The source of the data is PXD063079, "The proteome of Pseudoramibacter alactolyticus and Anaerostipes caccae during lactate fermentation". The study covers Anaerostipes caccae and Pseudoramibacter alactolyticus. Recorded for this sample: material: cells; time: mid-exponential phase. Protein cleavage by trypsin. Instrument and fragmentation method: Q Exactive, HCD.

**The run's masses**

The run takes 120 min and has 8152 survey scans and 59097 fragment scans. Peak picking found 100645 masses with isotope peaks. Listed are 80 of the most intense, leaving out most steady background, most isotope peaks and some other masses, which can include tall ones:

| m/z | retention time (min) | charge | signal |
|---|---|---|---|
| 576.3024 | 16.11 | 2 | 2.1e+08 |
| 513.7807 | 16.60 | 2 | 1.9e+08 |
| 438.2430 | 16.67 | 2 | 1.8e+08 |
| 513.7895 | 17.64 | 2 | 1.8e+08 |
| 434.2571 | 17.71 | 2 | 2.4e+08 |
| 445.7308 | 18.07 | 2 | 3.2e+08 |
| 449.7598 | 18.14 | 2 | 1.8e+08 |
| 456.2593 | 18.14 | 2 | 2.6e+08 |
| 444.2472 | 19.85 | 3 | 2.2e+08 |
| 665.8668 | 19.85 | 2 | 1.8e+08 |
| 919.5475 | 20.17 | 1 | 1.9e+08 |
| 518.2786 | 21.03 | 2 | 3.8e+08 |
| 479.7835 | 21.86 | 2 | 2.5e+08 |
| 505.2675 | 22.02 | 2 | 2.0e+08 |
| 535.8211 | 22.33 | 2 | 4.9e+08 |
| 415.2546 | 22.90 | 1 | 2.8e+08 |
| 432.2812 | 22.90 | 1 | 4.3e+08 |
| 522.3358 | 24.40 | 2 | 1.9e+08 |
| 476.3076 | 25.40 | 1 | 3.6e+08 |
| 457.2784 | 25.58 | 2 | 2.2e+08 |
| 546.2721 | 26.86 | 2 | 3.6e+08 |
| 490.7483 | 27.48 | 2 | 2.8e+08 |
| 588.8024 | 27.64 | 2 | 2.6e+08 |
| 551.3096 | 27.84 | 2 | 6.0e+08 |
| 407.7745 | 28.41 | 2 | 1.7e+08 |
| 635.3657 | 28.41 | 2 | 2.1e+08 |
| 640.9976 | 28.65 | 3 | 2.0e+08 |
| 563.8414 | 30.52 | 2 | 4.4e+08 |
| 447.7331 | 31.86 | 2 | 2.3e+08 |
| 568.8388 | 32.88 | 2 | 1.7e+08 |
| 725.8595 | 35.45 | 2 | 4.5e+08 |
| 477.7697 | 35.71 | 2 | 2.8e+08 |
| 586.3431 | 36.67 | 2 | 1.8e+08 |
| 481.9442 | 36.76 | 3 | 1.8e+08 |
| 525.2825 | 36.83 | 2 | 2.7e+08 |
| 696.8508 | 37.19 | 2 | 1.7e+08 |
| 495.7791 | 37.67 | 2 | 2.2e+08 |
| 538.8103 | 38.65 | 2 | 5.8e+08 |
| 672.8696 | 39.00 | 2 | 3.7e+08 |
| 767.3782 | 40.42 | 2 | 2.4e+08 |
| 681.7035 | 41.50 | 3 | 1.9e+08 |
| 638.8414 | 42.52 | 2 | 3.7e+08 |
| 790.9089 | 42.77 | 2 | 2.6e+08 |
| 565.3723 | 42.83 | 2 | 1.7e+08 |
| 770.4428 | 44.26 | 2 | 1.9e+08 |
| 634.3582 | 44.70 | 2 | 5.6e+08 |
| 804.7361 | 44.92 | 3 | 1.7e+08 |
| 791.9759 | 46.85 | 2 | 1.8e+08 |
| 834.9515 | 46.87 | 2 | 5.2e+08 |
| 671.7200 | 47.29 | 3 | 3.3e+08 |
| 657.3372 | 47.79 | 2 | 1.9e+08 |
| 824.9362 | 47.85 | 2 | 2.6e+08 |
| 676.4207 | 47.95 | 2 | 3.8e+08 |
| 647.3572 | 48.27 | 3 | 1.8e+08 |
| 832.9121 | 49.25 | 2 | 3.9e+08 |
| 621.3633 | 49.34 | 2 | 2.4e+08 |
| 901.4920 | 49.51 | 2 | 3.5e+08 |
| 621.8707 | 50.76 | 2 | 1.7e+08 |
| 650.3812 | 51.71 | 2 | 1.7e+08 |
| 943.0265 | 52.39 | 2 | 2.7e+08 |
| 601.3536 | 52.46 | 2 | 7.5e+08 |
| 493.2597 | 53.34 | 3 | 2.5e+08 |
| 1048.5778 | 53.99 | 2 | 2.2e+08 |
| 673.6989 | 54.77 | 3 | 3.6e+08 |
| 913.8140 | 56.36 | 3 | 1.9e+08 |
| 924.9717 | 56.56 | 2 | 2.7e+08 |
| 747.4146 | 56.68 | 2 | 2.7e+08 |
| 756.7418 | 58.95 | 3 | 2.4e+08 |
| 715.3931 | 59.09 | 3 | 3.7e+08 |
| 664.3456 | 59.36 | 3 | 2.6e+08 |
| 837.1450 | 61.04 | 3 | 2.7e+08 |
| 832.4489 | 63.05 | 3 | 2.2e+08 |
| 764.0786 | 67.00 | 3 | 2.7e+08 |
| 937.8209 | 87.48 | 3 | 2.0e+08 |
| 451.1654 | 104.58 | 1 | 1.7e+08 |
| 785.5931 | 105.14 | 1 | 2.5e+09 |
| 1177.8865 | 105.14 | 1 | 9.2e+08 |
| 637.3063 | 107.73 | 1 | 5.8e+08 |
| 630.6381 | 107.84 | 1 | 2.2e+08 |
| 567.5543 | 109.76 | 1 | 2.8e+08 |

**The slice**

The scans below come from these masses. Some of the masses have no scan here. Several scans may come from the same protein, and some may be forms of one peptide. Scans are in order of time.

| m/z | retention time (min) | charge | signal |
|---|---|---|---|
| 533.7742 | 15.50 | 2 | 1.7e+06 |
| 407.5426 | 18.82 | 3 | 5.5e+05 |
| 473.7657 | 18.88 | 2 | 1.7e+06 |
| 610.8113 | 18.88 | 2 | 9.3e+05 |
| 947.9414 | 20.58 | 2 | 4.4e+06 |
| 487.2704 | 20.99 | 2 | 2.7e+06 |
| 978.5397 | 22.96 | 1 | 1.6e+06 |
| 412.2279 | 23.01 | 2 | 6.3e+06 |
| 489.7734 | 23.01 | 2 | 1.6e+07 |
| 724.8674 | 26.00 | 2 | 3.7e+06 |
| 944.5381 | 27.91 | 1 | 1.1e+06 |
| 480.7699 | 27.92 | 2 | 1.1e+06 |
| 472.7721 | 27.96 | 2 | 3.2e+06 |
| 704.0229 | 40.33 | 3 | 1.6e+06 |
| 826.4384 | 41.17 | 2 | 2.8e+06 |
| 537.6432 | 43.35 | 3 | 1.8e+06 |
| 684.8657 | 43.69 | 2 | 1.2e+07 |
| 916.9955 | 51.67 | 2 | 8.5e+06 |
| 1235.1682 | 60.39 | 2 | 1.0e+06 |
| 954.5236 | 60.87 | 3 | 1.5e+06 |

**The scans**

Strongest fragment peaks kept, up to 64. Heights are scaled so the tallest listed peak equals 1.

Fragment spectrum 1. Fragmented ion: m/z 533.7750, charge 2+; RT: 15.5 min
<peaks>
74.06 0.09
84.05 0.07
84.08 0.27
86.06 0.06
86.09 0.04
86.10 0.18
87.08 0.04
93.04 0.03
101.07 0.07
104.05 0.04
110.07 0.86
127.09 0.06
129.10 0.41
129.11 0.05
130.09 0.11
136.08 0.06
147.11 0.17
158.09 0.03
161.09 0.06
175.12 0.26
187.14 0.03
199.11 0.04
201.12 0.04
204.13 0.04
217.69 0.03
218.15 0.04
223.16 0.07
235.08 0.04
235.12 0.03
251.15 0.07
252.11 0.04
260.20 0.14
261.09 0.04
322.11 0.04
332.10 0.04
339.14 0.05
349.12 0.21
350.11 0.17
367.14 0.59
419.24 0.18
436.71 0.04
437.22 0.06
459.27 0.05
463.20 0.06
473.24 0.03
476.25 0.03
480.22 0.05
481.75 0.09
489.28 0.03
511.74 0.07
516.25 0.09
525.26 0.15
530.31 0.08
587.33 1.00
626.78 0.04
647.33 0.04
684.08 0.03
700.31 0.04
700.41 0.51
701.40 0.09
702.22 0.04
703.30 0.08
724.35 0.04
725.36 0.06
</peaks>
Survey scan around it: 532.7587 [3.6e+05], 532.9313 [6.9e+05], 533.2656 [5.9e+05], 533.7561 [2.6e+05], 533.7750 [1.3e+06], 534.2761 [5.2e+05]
Best match: DNHIGAAGGVR
Conf.: 99%
From: Probable nicotinate-nucleotide pyrophosphorylase [carboxylating] (nadC, B0MAU4, Anaerostipes caccae)
Peak annotations: 86.10 imm. L/I | 110.07 imm. H | 129.11 imm. R | 158.09 y1-NH3 | 175.12 y1 | 223.16 internal HI-CO | 251.15 internal HI | 252.11 internal NH | 339.14 a3 | 349.12 b3-H2O | 350.11 b3-NH3 | 367.14 b3 | 419.24 y9^2 | 459.27 y5 | 463.20 b4-NH3 | 480.22 b4 | 525.26 precursor-NH3^2 | 530.31 y6 | 587.33 y7 | 700.41 y8

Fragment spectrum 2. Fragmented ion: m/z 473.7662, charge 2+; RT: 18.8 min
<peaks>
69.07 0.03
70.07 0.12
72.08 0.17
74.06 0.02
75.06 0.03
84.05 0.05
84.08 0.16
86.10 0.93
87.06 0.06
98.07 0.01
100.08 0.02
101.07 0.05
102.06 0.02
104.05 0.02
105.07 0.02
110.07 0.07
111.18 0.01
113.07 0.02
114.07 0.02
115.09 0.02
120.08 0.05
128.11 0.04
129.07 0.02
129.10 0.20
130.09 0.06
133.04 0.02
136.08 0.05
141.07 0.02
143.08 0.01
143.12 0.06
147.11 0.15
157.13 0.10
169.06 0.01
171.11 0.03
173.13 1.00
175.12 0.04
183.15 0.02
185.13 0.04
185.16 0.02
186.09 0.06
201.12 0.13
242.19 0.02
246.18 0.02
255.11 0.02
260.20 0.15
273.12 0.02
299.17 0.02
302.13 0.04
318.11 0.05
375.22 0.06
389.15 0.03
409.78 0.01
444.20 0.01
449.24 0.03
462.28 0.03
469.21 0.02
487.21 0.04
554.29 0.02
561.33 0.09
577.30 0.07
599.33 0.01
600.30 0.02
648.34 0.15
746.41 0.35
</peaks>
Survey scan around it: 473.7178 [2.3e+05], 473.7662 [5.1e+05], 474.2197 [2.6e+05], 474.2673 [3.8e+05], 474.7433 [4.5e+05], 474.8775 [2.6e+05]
Best match: SIGQSVDIK
Conf.: 95%
From: Ribosome maturation factor RimP (rimP, B0MD28, Anaerostipes caccae)
Peak annotations: 72.08 imm. V | 84.05 imm. Q-NH3 | 84.08 imm. K-NH3 | 86.10 imm. L/I | 101.07 imm. Q | 129.10 y1-H2O | 130.09 y1-NH3 | 143.12 internal IG-CO | 147.11 y1 | 171.11 internal IG | 173.13 a2 | 186.09 internal GQ | 201.12 b2 | 242.19 y2-H2O | 255.11 internal GQS-H2O | 260.20 y2 | 273.12 internal GQS | 299.17 internal IGQ | 302.13 internal SVD | 375.22 y3 | 554.29 b6-H2O | 561.33 y5 | 746.41 y7

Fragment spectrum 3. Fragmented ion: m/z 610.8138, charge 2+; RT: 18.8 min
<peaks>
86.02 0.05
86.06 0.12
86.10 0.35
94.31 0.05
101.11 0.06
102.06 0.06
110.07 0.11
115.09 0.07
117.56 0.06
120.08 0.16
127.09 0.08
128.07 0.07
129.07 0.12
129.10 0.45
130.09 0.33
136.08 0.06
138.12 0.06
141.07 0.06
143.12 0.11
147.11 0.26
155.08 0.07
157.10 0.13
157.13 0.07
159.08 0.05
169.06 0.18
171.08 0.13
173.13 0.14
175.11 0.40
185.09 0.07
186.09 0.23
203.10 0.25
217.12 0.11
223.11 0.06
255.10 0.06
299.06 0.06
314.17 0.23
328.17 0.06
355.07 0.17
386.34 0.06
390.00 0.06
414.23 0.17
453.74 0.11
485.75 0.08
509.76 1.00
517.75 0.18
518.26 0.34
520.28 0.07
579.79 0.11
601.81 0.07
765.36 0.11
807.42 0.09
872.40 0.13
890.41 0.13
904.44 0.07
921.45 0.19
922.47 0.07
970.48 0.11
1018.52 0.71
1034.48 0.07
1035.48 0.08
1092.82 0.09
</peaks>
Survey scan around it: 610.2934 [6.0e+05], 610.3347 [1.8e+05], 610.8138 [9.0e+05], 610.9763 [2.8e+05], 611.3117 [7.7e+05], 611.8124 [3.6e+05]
Best match: TTPNMRPFEK
Conf.: 90%
From: Probable nicotinate-nucleotide pyrophosphorylase [carboxylating] (nadC, B0MAU4, Anaerostipes caccae)
Peak annotations: 101.11 imm. K | 102.06 imm. E | 120.08 imm. F | 129.10 y1-H2O | 130.09 y1-NH3 | 147.11 y1 | 175.11 a2 | 185.09 b2-H2O | 203.10 b2 | 509.76 y8^2 | 520.28 y4 | 807.42 y6 | 904.44 y7-NH3 | 1018.52 y8

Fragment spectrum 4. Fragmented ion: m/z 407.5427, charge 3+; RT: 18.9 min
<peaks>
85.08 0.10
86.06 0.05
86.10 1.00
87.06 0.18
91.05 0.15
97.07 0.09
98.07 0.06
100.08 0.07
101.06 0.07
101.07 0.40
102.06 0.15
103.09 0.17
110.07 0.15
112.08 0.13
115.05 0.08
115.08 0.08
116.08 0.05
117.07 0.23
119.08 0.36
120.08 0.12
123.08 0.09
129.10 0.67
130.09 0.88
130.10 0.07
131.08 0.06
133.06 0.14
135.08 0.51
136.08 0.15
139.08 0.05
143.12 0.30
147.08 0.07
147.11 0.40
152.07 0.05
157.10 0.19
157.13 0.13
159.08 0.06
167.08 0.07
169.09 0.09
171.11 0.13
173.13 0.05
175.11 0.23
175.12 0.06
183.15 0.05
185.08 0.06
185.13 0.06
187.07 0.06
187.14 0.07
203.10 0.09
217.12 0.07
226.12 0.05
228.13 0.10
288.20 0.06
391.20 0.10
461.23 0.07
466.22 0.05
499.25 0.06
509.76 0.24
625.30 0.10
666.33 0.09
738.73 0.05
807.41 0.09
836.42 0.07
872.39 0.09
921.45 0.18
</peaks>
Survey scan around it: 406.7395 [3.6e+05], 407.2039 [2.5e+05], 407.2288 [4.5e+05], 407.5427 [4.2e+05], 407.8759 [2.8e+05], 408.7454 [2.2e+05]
Same neutral mass as scan 3, at another charge and at about the same time. Shared peaks include scan 3's b2, y1, y6 and y8^2.
Best match: TTPNMRPFEK
Conf.: 90%
From: Probable nicotinate-nucleotide pyrophosphorylase [carboxylating] (nadC, B0MAU4, Anaerostipes caccae)
Peak annotations: 87.06 imm. N | 102.06 imm. E | 120.08 imm. F | 129.10 y1-H2O | 130.09 y1-NH3 | 147.11 y1 | 175.11 a2 | 203.10 b2 | 461.23 y7^2 | 509.76 y8^2 | 807.41 y6 | 921.45 y7

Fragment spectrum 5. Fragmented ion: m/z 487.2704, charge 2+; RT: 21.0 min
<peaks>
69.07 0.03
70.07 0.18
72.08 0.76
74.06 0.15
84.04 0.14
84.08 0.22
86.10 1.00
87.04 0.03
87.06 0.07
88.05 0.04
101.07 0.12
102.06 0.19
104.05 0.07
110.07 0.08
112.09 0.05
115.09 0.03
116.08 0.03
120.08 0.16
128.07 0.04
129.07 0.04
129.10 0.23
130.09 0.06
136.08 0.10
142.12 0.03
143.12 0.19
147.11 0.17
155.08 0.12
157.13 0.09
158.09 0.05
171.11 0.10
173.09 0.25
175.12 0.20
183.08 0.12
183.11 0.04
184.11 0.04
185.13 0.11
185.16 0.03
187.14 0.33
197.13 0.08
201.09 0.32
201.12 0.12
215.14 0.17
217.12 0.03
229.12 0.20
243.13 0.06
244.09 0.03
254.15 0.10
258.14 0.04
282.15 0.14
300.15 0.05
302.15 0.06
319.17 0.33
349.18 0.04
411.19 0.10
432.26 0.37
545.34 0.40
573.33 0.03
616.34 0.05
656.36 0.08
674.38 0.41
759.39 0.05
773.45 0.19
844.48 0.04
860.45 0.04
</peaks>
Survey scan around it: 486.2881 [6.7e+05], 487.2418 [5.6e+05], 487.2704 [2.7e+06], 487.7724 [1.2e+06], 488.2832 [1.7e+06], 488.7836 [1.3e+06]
Best match: EAVEIIGSR
Conf.: 99%
From: Probable nicotinate-nucleotide pyrophosphorylase [carboxylating] (nadC, B0MAU4, Anaerostipes caccae)
Peak annotations: 72.08 imm. V | 84.04 imm. E-H2O | 86.10 imm. L/I | 102.06 a1 | 112.09 imm. R-NH3 | 143.12 internal AV-CO | 158.09 y1-NH3 | 171.11 internal AV | 173.09 a2 | 175.12 y1 | 183.08 b2-H2O | 201.09 b2 | 201.12 internal VE-CO | 215.14 internal EI-CO | 229.12 internal VE | 243.13 internal EI | 258.14 internal IGS | 282.15 b3-H2O | 300.15 b3 | 302.15 y3-NH3 | 319.17 y3 | 411.19 b4-H2O | 432.26 y4 | 545.34 y5 | 674.38 y6 | 773.45 y7

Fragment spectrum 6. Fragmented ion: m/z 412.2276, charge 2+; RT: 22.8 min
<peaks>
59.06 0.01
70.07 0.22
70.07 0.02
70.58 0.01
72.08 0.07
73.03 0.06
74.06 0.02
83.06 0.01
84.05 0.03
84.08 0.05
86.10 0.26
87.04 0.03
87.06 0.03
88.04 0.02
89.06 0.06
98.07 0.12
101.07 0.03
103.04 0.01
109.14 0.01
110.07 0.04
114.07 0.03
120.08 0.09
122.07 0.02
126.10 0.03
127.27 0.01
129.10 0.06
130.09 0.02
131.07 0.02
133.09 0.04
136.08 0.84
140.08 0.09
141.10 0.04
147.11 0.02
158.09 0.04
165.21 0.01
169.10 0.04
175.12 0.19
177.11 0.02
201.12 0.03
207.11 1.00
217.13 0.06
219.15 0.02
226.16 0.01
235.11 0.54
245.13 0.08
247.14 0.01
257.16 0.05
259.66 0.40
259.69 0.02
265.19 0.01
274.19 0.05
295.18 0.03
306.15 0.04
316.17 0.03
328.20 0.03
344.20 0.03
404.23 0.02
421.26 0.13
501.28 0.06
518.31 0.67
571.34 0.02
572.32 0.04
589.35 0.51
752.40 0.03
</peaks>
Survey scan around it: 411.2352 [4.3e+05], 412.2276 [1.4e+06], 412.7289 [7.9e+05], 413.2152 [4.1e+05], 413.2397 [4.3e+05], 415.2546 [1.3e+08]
Best match: AYAPFVR
Conf.: 99%
From: Probable nicotinate-nucleotide pyrophosphorylase [carboxylating] (nadC, B0MAU4, Anaerostipes caccae)
Peak annotations: 70.07 imm. P | 72.08 imm. V | 120.08 imm. F | 136.08 imm. Y | 141.10 internal AP-CO | 158.09 y1-NH3 | 169.10 internal AP | 175.12 y1 | 207.11 a2 | 217.13 internal PF-CO | 219.15 internal FV-CO | 235.11 b2 | 245.13 internal PF | 247.14 internal FV | 257.16 y2-NH3 | 259.66 y4^2 | 274.19 y2 | 295.18 y5^2 | 306.15 b3 | 316.17 internal APF | 344.20 internal PFV | 404.23 y3-NH3 | 421.26 y3 | 501.28 y4-NH3 | 518.31 y4 | 572.32 y5-NH3 | 589.35 y5

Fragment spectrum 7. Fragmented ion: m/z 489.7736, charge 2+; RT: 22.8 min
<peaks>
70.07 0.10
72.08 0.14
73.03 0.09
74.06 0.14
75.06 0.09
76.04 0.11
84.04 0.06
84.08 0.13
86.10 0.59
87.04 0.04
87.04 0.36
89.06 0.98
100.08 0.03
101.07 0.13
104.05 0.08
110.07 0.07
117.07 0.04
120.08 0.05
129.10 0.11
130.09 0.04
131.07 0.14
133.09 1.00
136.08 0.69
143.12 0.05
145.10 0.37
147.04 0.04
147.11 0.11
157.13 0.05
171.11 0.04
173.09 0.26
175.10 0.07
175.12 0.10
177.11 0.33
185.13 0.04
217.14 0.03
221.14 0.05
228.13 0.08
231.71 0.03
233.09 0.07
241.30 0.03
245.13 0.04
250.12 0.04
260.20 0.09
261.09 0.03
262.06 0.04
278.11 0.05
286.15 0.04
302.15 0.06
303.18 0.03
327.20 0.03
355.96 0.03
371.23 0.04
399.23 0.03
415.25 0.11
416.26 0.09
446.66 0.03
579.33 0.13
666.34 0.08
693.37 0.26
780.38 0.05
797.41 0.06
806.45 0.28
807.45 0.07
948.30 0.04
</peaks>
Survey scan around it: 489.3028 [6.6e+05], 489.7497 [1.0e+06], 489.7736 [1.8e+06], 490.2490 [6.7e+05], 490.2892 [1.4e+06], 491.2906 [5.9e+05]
Best match: TALNYLQR
Conf.: 99%
From: Probable nicotinate-nucleotide pyrophosphorylase [carboxylating] (nadC, B0MAU4, Anaerostipes caccae)
Peak annotations: 74.06 a1 | 84.04 imm. Q-NH3 | 86.10 imm. L/I | 101.07 imm. Q | 136.08 imm. Y | 145.10 a2 | 173.09 b2 | 175.12 y1 | 286.15 y2-NH3 | 303.18 y2 | 399.23 y3-NH3 | 416.26 y3 | 579.33 y4 | 693.37 y5 | 806.45 y6

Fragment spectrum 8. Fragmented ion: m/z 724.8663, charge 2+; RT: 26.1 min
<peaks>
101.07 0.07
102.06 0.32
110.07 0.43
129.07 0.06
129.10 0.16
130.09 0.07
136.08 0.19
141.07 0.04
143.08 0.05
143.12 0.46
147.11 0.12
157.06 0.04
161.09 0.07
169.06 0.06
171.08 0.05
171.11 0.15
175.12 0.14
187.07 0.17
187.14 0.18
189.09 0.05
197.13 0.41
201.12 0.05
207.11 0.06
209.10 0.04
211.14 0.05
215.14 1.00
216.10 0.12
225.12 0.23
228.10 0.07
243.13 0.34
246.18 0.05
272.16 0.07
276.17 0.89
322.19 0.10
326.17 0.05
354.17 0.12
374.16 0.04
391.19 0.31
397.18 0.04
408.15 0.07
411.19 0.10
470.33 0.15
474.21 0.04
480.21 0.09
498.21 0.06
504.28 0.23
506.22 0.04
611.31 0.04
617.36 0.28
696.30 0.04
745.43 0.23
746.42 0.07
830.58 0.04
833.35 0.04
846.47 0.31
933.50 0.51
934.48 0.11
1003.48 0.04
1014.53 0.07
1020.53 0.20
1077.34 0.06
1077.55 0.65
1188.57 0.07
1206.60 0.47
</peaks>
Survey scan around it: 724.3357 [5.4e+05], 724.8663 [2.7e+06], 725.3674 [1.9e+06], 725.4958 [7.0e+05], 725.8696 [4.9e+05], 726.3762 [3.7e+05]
Best match: ELEGSSTQLLDTR
Conf.: 99%
From: Probable nicotinate-nucleotide pyrophosphorylase [carboxylating] (nadC, B0MAU4, Anaerostipes caccae)
Peak annotations: 101.07 imm. Q | 102.06 a1 | 161.09 internal ST-CO | 169.06 internal EG-H2O | 171.08 internal ST-H2O | 175.12 y1 | 187.07 internal EG | 189.09 internal ST | 215.14 a2 | 225.12 b2-H2O | 243.13 b2 | 276.17 y2 | 354.17 b3-H2O | 374.16 y3-NH3 | 391.19 y3 | 411.19 b4-H2O | 498.21 b5-H2O | 504.28 y4 | 617.36 y5 | 745.43 y6 | 846.47 y7 | 933.50 y8 | 1020.53 y9 | 1077.55 y10 | 1206.60 y11

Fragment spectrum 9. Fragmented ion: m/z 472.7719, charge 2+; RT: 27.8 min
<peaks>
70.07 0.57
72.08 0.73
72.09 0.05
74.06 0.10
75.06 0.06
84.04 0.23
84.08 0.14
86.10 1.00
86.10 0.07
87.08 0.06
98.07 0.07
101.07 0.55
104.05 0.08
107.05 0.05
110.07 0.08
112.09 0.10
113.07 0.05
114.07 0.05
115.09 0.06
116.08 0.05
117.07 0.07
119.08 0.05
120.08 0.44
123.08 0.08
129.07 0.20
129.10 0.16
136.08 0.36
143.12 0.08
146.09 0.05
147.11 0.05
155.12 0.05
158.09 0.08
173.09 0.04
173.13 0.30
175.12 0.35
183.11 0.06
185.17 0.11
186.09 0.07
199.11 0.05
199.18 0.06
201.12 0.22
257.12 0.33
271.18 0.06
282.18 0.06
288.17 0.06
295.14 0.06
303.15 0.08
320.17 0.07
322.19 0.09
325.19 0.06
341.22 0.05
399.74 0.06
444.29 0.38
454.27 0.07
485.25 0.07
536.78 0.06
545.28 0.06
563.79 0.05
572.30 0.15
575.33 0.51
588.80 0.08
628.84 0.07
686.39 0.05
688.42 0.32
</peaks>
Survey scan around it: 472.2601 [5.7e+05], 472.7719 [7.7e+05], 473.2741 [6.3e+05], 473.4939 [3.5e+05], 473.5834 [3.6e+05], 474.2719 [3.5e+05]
Best match: AGQLMGVLR
Conf.: 99%
From: Probable nicotinate-nucleotide pyrophosphorylase [carboxylating] (nadC, B0MAU4, Anaerostipes caccae)
Peak annotations: 72.08 imm. V | 84.04 imm. Q-NH3 | 86.10 imm. L/I | 101.07 a2 | 104.05 imm. M | 112.09 imm. R-NH3 | 129.07 b2 | 158.09 y1-NH3 | 175.12 y1 | 186.09 internal GQ | 257.12 b3 | 271.18 y2-NH3 | 288.17 y5^2 | 444.29 y4 | 575.33 y5 | 688.42 y6

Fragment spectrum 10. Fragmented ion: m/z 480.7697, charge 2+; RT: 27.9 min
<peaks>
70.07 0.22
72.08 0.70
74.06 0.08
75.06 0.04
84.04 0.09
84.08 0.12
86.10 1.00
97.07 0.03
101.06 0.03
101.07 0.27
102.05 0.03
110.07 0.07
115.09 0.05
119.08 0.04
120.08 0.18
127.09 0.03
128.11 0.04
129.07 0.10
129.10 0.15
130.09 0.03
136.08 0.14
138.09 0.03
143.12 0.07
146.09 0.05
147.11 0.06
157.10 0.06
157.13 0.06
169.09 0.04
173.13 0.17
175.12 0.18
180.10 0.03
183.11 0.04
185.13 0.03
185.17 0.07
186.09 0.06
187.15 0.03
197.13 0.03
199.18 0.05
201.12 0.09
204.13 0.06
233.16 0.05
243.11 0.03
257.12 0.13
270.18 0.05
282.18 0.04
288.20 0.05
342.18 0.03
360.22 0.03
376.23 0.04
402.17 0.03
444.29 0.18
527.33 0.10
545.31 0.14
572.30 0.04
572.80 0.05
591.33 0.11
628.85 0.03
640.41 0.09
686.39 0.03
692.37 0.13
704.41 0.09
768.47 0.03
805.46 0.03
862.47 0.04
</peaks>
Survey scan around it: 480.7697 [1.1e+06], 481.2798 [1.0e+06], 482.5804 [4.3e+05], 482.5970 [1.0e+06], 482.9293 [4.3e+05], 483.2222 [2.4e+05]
Against scan 9, this peptide measures about 16.00 Da heavier. The peaks in common include that scan's b2, b3, y1 and y4. Moved by the same mass: scan 9's y5 to 591.33, y6 to 704.41.
Best match: AGQLM(ox)GVLR
Conf.: 99%
From: Probable nicotinate-nucleotide pyrophosphorylase [carboxylating] (nadC, B0MAU4, Anaerostipes caccae)
Peak annotations: 72.08 imm. V | 84.04 imm. Q-NH3 | 86.10 imm. L/I | 101.07 a2 | 129.07 b2 | 129.10 internal GV-CO | 157.10 internal GV | 175.12 y1 | 186.09 internal GQ | 257.12 b3 | 270.18 internal GVL | 288.20 y2 | 444.29 y4 | 527.33 y5-CH4SO | 591.33 y5 | 704.41 y6

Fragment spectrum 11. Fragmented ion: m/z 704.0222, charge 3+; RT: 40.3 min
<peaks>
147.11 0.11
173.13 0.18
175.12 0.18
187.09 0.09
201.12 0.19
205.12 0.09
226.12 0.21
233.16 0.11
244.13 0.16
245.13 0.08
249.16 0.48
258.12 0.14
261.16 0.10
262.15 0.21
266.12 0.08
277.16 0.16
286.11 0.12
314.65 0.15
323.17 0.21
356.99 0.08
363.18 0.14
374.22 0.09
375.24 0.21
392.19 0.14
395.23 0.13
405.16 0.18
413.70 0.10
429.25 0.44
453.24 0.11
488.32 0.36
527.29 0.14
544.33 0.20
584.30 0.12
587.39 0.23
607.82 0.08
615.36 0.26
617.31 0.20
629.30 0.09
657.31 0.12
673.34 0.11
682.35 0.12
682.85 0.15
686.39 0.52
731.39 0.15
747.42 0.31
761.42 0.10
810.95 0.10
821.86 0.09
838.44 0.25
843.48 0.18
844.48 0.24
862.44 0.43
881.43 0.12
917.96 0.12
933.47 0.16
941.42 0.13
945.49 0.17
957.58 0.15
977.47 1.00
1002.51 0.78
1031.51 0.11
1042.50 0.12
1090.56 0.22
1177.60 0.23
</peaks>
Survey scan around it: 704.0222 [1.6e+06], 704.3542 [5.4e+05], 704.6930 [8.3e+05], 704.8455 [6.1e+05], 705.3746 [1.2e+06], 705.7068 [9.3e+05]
Best match: IYADKDGGISIDDC(cam)VLISR
Conf.: 99%
From: Ribosome maturation factor RimP (rimP, B0MD28, Anaerostipes caccae)
Peak annotations: 175.12 y1 | 245.13 y2-NH3 | 249.16 a2 | 262.15 y2 | 277.16 b2 | 374.22 y6^2 | 375.24 y3 | 488.32 y4 | 587.39 y5 | 747.42 y6 | 862.44 y7 | 933.47 b9 | 977.47 y8 | 1090.56 y9 | 1177.60 y10

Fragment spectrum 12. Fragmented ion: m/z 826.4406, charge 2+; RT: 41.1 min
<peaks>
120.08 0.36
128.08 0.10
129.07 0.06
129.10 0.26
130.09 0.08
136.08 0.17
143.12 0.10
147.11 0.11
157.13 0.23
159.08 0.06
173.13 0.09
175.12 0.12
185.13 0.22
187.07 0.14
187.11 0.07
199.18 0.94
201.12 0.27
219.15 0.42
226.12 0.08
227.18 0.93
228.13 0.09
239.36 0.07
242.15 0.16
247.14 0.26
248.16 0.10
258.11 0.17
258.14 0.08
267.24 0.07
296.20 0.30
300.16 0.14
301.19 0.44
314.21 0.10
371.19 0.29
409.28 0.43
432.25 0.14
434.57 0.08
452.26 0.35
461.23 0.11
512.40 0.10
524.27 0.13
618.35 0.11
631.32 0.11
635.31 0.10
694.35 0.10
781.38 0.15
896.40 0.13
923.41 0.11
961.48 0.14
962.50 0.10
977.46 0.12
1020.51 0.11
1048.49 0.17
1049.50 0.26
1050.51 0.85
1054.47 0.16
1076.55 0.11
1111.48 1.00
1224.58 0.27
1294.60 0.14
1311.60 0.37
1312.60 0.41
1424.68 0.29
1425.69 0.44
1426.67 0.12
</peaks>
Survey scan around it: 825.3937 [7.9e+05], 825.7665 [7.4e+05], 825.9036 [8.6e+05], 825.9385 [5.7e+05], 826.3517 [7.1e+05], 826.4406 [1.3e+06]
Best match: IILSIGGTDQEFETK with an M+1 precursor
Conf.: 99%
From: Ribosome maturation factor RimP (rimP, B0MD28, Anaerostipes caccae)
Peak annotations: 120.08 imm. F | 129.10 y1-H2O | 130.09 y1-NH3 | 147.11 y1 | 199.18 a2 | 227.18 b2 | 228.13 internal IGG | 248.16 y2 | 258.14 internal SIG | 296.20 internal ILS-H2O | 314.21 internal ILS | 409.28 b4-H2O | 524.27 y4 | 896.40 y7 | 1054.47 y9 | 1111.48 y10 | 1224.58 y11 | 1311.60 y12 | 1312.60 y12 iso1 | 1424.68 y13 | 1425.69 y13 iso1

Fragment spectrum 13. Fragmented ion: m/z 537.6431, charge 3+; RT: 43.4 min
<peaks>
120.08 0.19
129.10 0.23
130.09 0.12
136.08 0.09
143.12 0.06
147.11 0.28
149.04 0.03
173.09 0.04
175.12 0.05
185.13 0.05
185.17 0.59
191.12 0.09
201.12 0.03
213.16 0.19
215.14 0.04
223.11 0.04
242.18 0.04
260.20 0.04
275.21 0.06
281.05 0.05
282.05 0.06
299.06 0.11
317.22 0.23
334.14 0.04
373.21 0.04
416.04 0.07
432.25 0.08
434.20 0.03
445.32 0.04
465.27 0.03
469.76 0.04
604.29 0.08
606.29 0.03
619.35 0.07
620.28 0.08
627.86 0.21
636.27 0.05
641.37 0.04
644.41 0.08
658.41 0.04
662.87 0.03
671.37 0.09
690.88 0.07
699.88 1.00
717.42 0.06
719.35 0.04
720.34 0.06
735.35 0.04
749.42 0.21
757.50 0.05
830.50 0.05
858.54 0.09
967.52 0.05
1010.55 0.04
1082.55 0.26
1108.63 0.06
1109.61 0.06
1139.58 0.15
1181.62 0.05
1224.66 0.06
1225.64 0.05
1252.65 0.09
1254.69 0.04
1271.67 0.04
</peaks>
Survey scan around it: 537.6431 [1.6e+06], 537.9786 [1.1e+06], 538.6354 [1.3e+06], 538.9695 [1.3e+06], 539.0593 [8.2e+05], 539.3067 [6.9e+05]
Best match: LVGSPLDRDIIDGLK
Conf.: 99%
From: Glycerol-3-phosphate dehydrogenase (ANACAC_02734, B0MGL6, Anaerostipes caccae)
Peak annotations: 129.10 y1-H2O | 130.09 y1-NH3 | 147.11 y1 | 185.17 a2 | 213.16 b2 | 242.18 a3 | 260.20 y2 | 317.22 y3 | 432.25 y4 | 465.27 y8^2 | 619.35 y11-NH3^2 | 627.86 y11^2 | 658.41 y6 | 662.87 y12-NH3^2 | 671.37 y12^2 | 690.88 y13-H2O^2 | 699.88 y13^2 | 749.42 y14^2 | 1254.69 y11

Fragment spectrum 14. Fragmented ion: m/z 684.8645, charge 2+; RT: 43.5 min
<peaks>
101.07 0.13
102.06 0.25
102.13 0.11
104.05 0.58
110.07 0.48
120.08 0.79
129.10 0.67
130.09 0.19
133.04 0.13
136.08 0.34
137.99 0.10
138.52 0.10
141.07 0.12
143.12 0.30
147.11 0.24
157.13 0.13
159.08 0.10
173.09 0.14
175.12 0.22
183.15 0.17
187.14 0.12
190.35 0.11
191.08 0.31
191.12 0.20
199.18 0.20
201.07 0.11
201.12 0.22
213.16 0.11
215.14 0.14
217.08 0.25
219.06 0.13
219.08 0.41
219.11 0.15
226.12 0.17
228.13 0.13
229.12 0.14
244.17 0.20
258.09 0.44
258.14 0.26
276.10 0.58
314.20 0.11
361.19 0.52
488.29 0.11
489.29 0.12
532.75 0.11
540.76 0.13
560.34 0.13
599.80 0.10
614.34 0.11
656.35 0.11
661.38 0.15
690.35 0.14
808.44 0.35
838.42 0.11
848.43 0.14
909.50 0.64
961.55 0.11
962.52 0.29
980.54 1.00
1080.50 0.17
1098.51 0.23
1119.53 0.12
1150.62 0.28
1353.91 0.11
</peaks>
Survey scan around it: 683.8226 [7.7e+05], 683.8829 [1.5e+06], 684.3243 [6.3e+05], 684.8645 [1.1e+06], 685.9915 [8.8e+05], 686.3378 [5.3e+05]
Best match: MSGIATFTNSLVK
Conf.: 99%
From: Probable nicotinate-nucleotide pyrophosphorylase [carboxylating] (nadC, B0MAU4, Anaerostipes caccae)
Peak annotations: 104.05 imm. M | 120.08 imm. F | 129.10 y1-H2O | 130.09 y1-NH3 | 147.11 y1 | 173.09 internal AT | 191.08 a2 | 201.07 b2-H2O | 201.12 internal SL | 213.16 internal LV | 219.08 b2 | 258.09 b3-H2O | 258.14 internal SGI | 276.10 b3 | 560.34 y5 | 661.38 y6 | 808.44 y7 | 909.50 y8 | 962.52 y9-H2O | 980.54 y9

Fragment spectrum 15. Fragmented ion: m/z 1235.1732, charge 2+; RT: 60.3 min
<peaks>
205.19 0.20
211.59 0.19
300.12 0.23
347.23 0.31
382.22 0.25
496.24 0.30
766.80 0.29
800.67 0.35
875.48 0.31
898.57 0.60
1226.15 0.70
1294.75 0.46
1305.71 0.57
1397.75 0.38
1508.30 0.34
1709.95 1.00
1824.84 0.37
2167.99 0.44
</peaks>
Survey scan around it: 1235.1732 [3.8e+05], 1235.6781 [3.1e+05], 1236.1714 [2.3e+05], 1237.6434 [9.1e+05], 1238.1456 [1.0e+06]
Best match: EIGVDFVSSGALTHSAPILDISLK
Conf.: 60%
From: Probable nicotinate-nucleotide pyrophosphorylase [carboxylating] (nadC, B0MAU4, Anaerostipes caccae), if the peptide is right
Peak annotations: 347.23 y3 | 496.24 b5-H2O | 898.57 y8 | 1226.15 precursor-H2O^2 | 1294.75 y12 | 1709.95 y17

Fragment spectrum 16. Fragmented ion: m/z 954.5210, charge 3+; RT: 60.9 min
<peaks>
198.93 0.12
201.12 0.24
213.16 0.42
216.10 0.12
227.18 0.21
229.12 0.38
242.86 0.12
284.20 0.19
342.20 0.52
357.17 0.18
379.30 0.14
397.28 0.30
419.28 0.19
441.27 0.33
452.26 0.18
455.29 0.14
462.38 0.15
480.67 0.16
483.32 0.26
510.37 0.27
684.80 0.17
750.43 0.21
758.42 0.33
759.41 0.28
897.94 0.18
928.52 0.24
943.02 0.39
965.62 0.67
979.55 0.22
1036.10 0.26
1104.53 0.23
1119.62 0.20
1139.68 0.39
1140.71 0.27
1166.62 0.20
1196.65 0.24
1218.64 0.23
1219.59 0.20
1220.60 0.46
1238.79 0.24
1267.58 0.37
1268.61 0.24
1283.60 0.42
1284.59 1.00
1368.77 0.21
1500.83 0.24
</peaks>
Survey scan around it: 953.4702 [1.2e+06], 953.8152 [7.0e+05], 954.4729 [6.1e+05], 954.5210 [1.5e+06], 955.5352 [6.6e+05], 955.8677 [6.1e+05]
Best match: LDADDFIKDAYILEVSSPGLGRPLKK with an M+1 precursor
Conf.: 60%
From: Ribosome maturation factor RimP (rimP, B0MD28, Anaerostipes caccae), if the peptide is right
Peak annotations: 201.12 a2 | 229.12 b2 | 342.20 internal LEV | 455.29 internal ILEV | 483.32 y9^2 | 965.62 y9 | 1036.10 y19^2 | 1104.53 b10 | 1139.68 y11 | 1267.58 b11

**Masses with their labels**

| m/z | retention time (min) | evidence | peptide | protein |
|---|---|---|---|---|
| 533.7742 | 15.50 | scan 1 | DNHIGAAGGVR | nadC |
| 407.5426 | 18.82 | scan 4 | TTPNMRPFEK | nadC |
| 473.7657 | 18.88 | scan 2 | SIGQSVDIK | rimP |
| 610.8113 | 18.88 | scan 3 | TTPNMRPFEK | nadC |
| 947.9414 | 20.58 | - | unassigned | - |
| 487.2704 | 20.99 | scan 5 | EAVEIIGSR | nadC |
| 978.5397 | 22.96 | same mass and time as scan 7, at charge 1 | TALNYLQR | nadC |
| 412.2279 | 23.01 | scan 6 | AYAPFVR | nadC |
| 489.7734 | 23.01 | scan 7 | TALNYLQR | nadC |
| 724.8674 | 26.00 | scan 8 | ELEGSSTQLLDTR | nadC |
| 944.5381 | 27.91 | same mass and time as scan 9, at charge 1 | AGQLMGVLR | nadC |
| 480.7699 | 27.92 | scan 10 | AGQLM(ox)GVLR | nadC |
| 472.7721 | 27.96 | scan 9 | AGQLMGVLR | nadC |
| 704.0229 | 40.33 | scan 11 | IYADKDGGISIDDC(cam)VLISR | rimP |
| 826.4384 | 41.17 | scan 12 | IILSIGGTDQEFETK with an M+1 precursor | rimP |
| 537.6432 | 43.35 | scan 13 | LVGSPLDRDIIDGLK | Glycerol-3-phosphate dehydrogenase (B0MGL6) |
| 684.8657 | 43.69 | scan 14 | MSGIATFTNSLVK | nadC |
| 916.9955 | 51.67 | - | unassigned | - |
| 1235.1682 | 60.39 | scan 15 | EIGVDFVSSGALTHSAPILDISLK (uncertain) | nadC, if the peptide is right |
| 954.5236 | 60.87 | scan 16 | LDADDFIKDAYILEVSSPGLGRPLKK with an M+1 precursor (uncertain) | rimP, if the peptide is right |

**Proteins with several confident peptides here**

- Scans 1, 3, 4, 5, 6, 7, 8, 9, 10 and 14: 8 peptides of Probable nicotinate-nucleotide pyrophosphorylase [carboxylating] (nadC, B0MAU4, Anaerostipes caccae). These scans cover residues 77-85, 97-130, 132-141, 164-174, 182-188 and 223-231 of its 279 residues. Scan 15 may belong here too.
- Scans 2, 11 and 12: 3 peptides of Ribosome maturation factor RimP (rimP, B0MD28, Anaerostipes caccae). These scans cover residues 59-77, 115-123 and 146-160 of its 171 residues. Scan 16 may belong here too.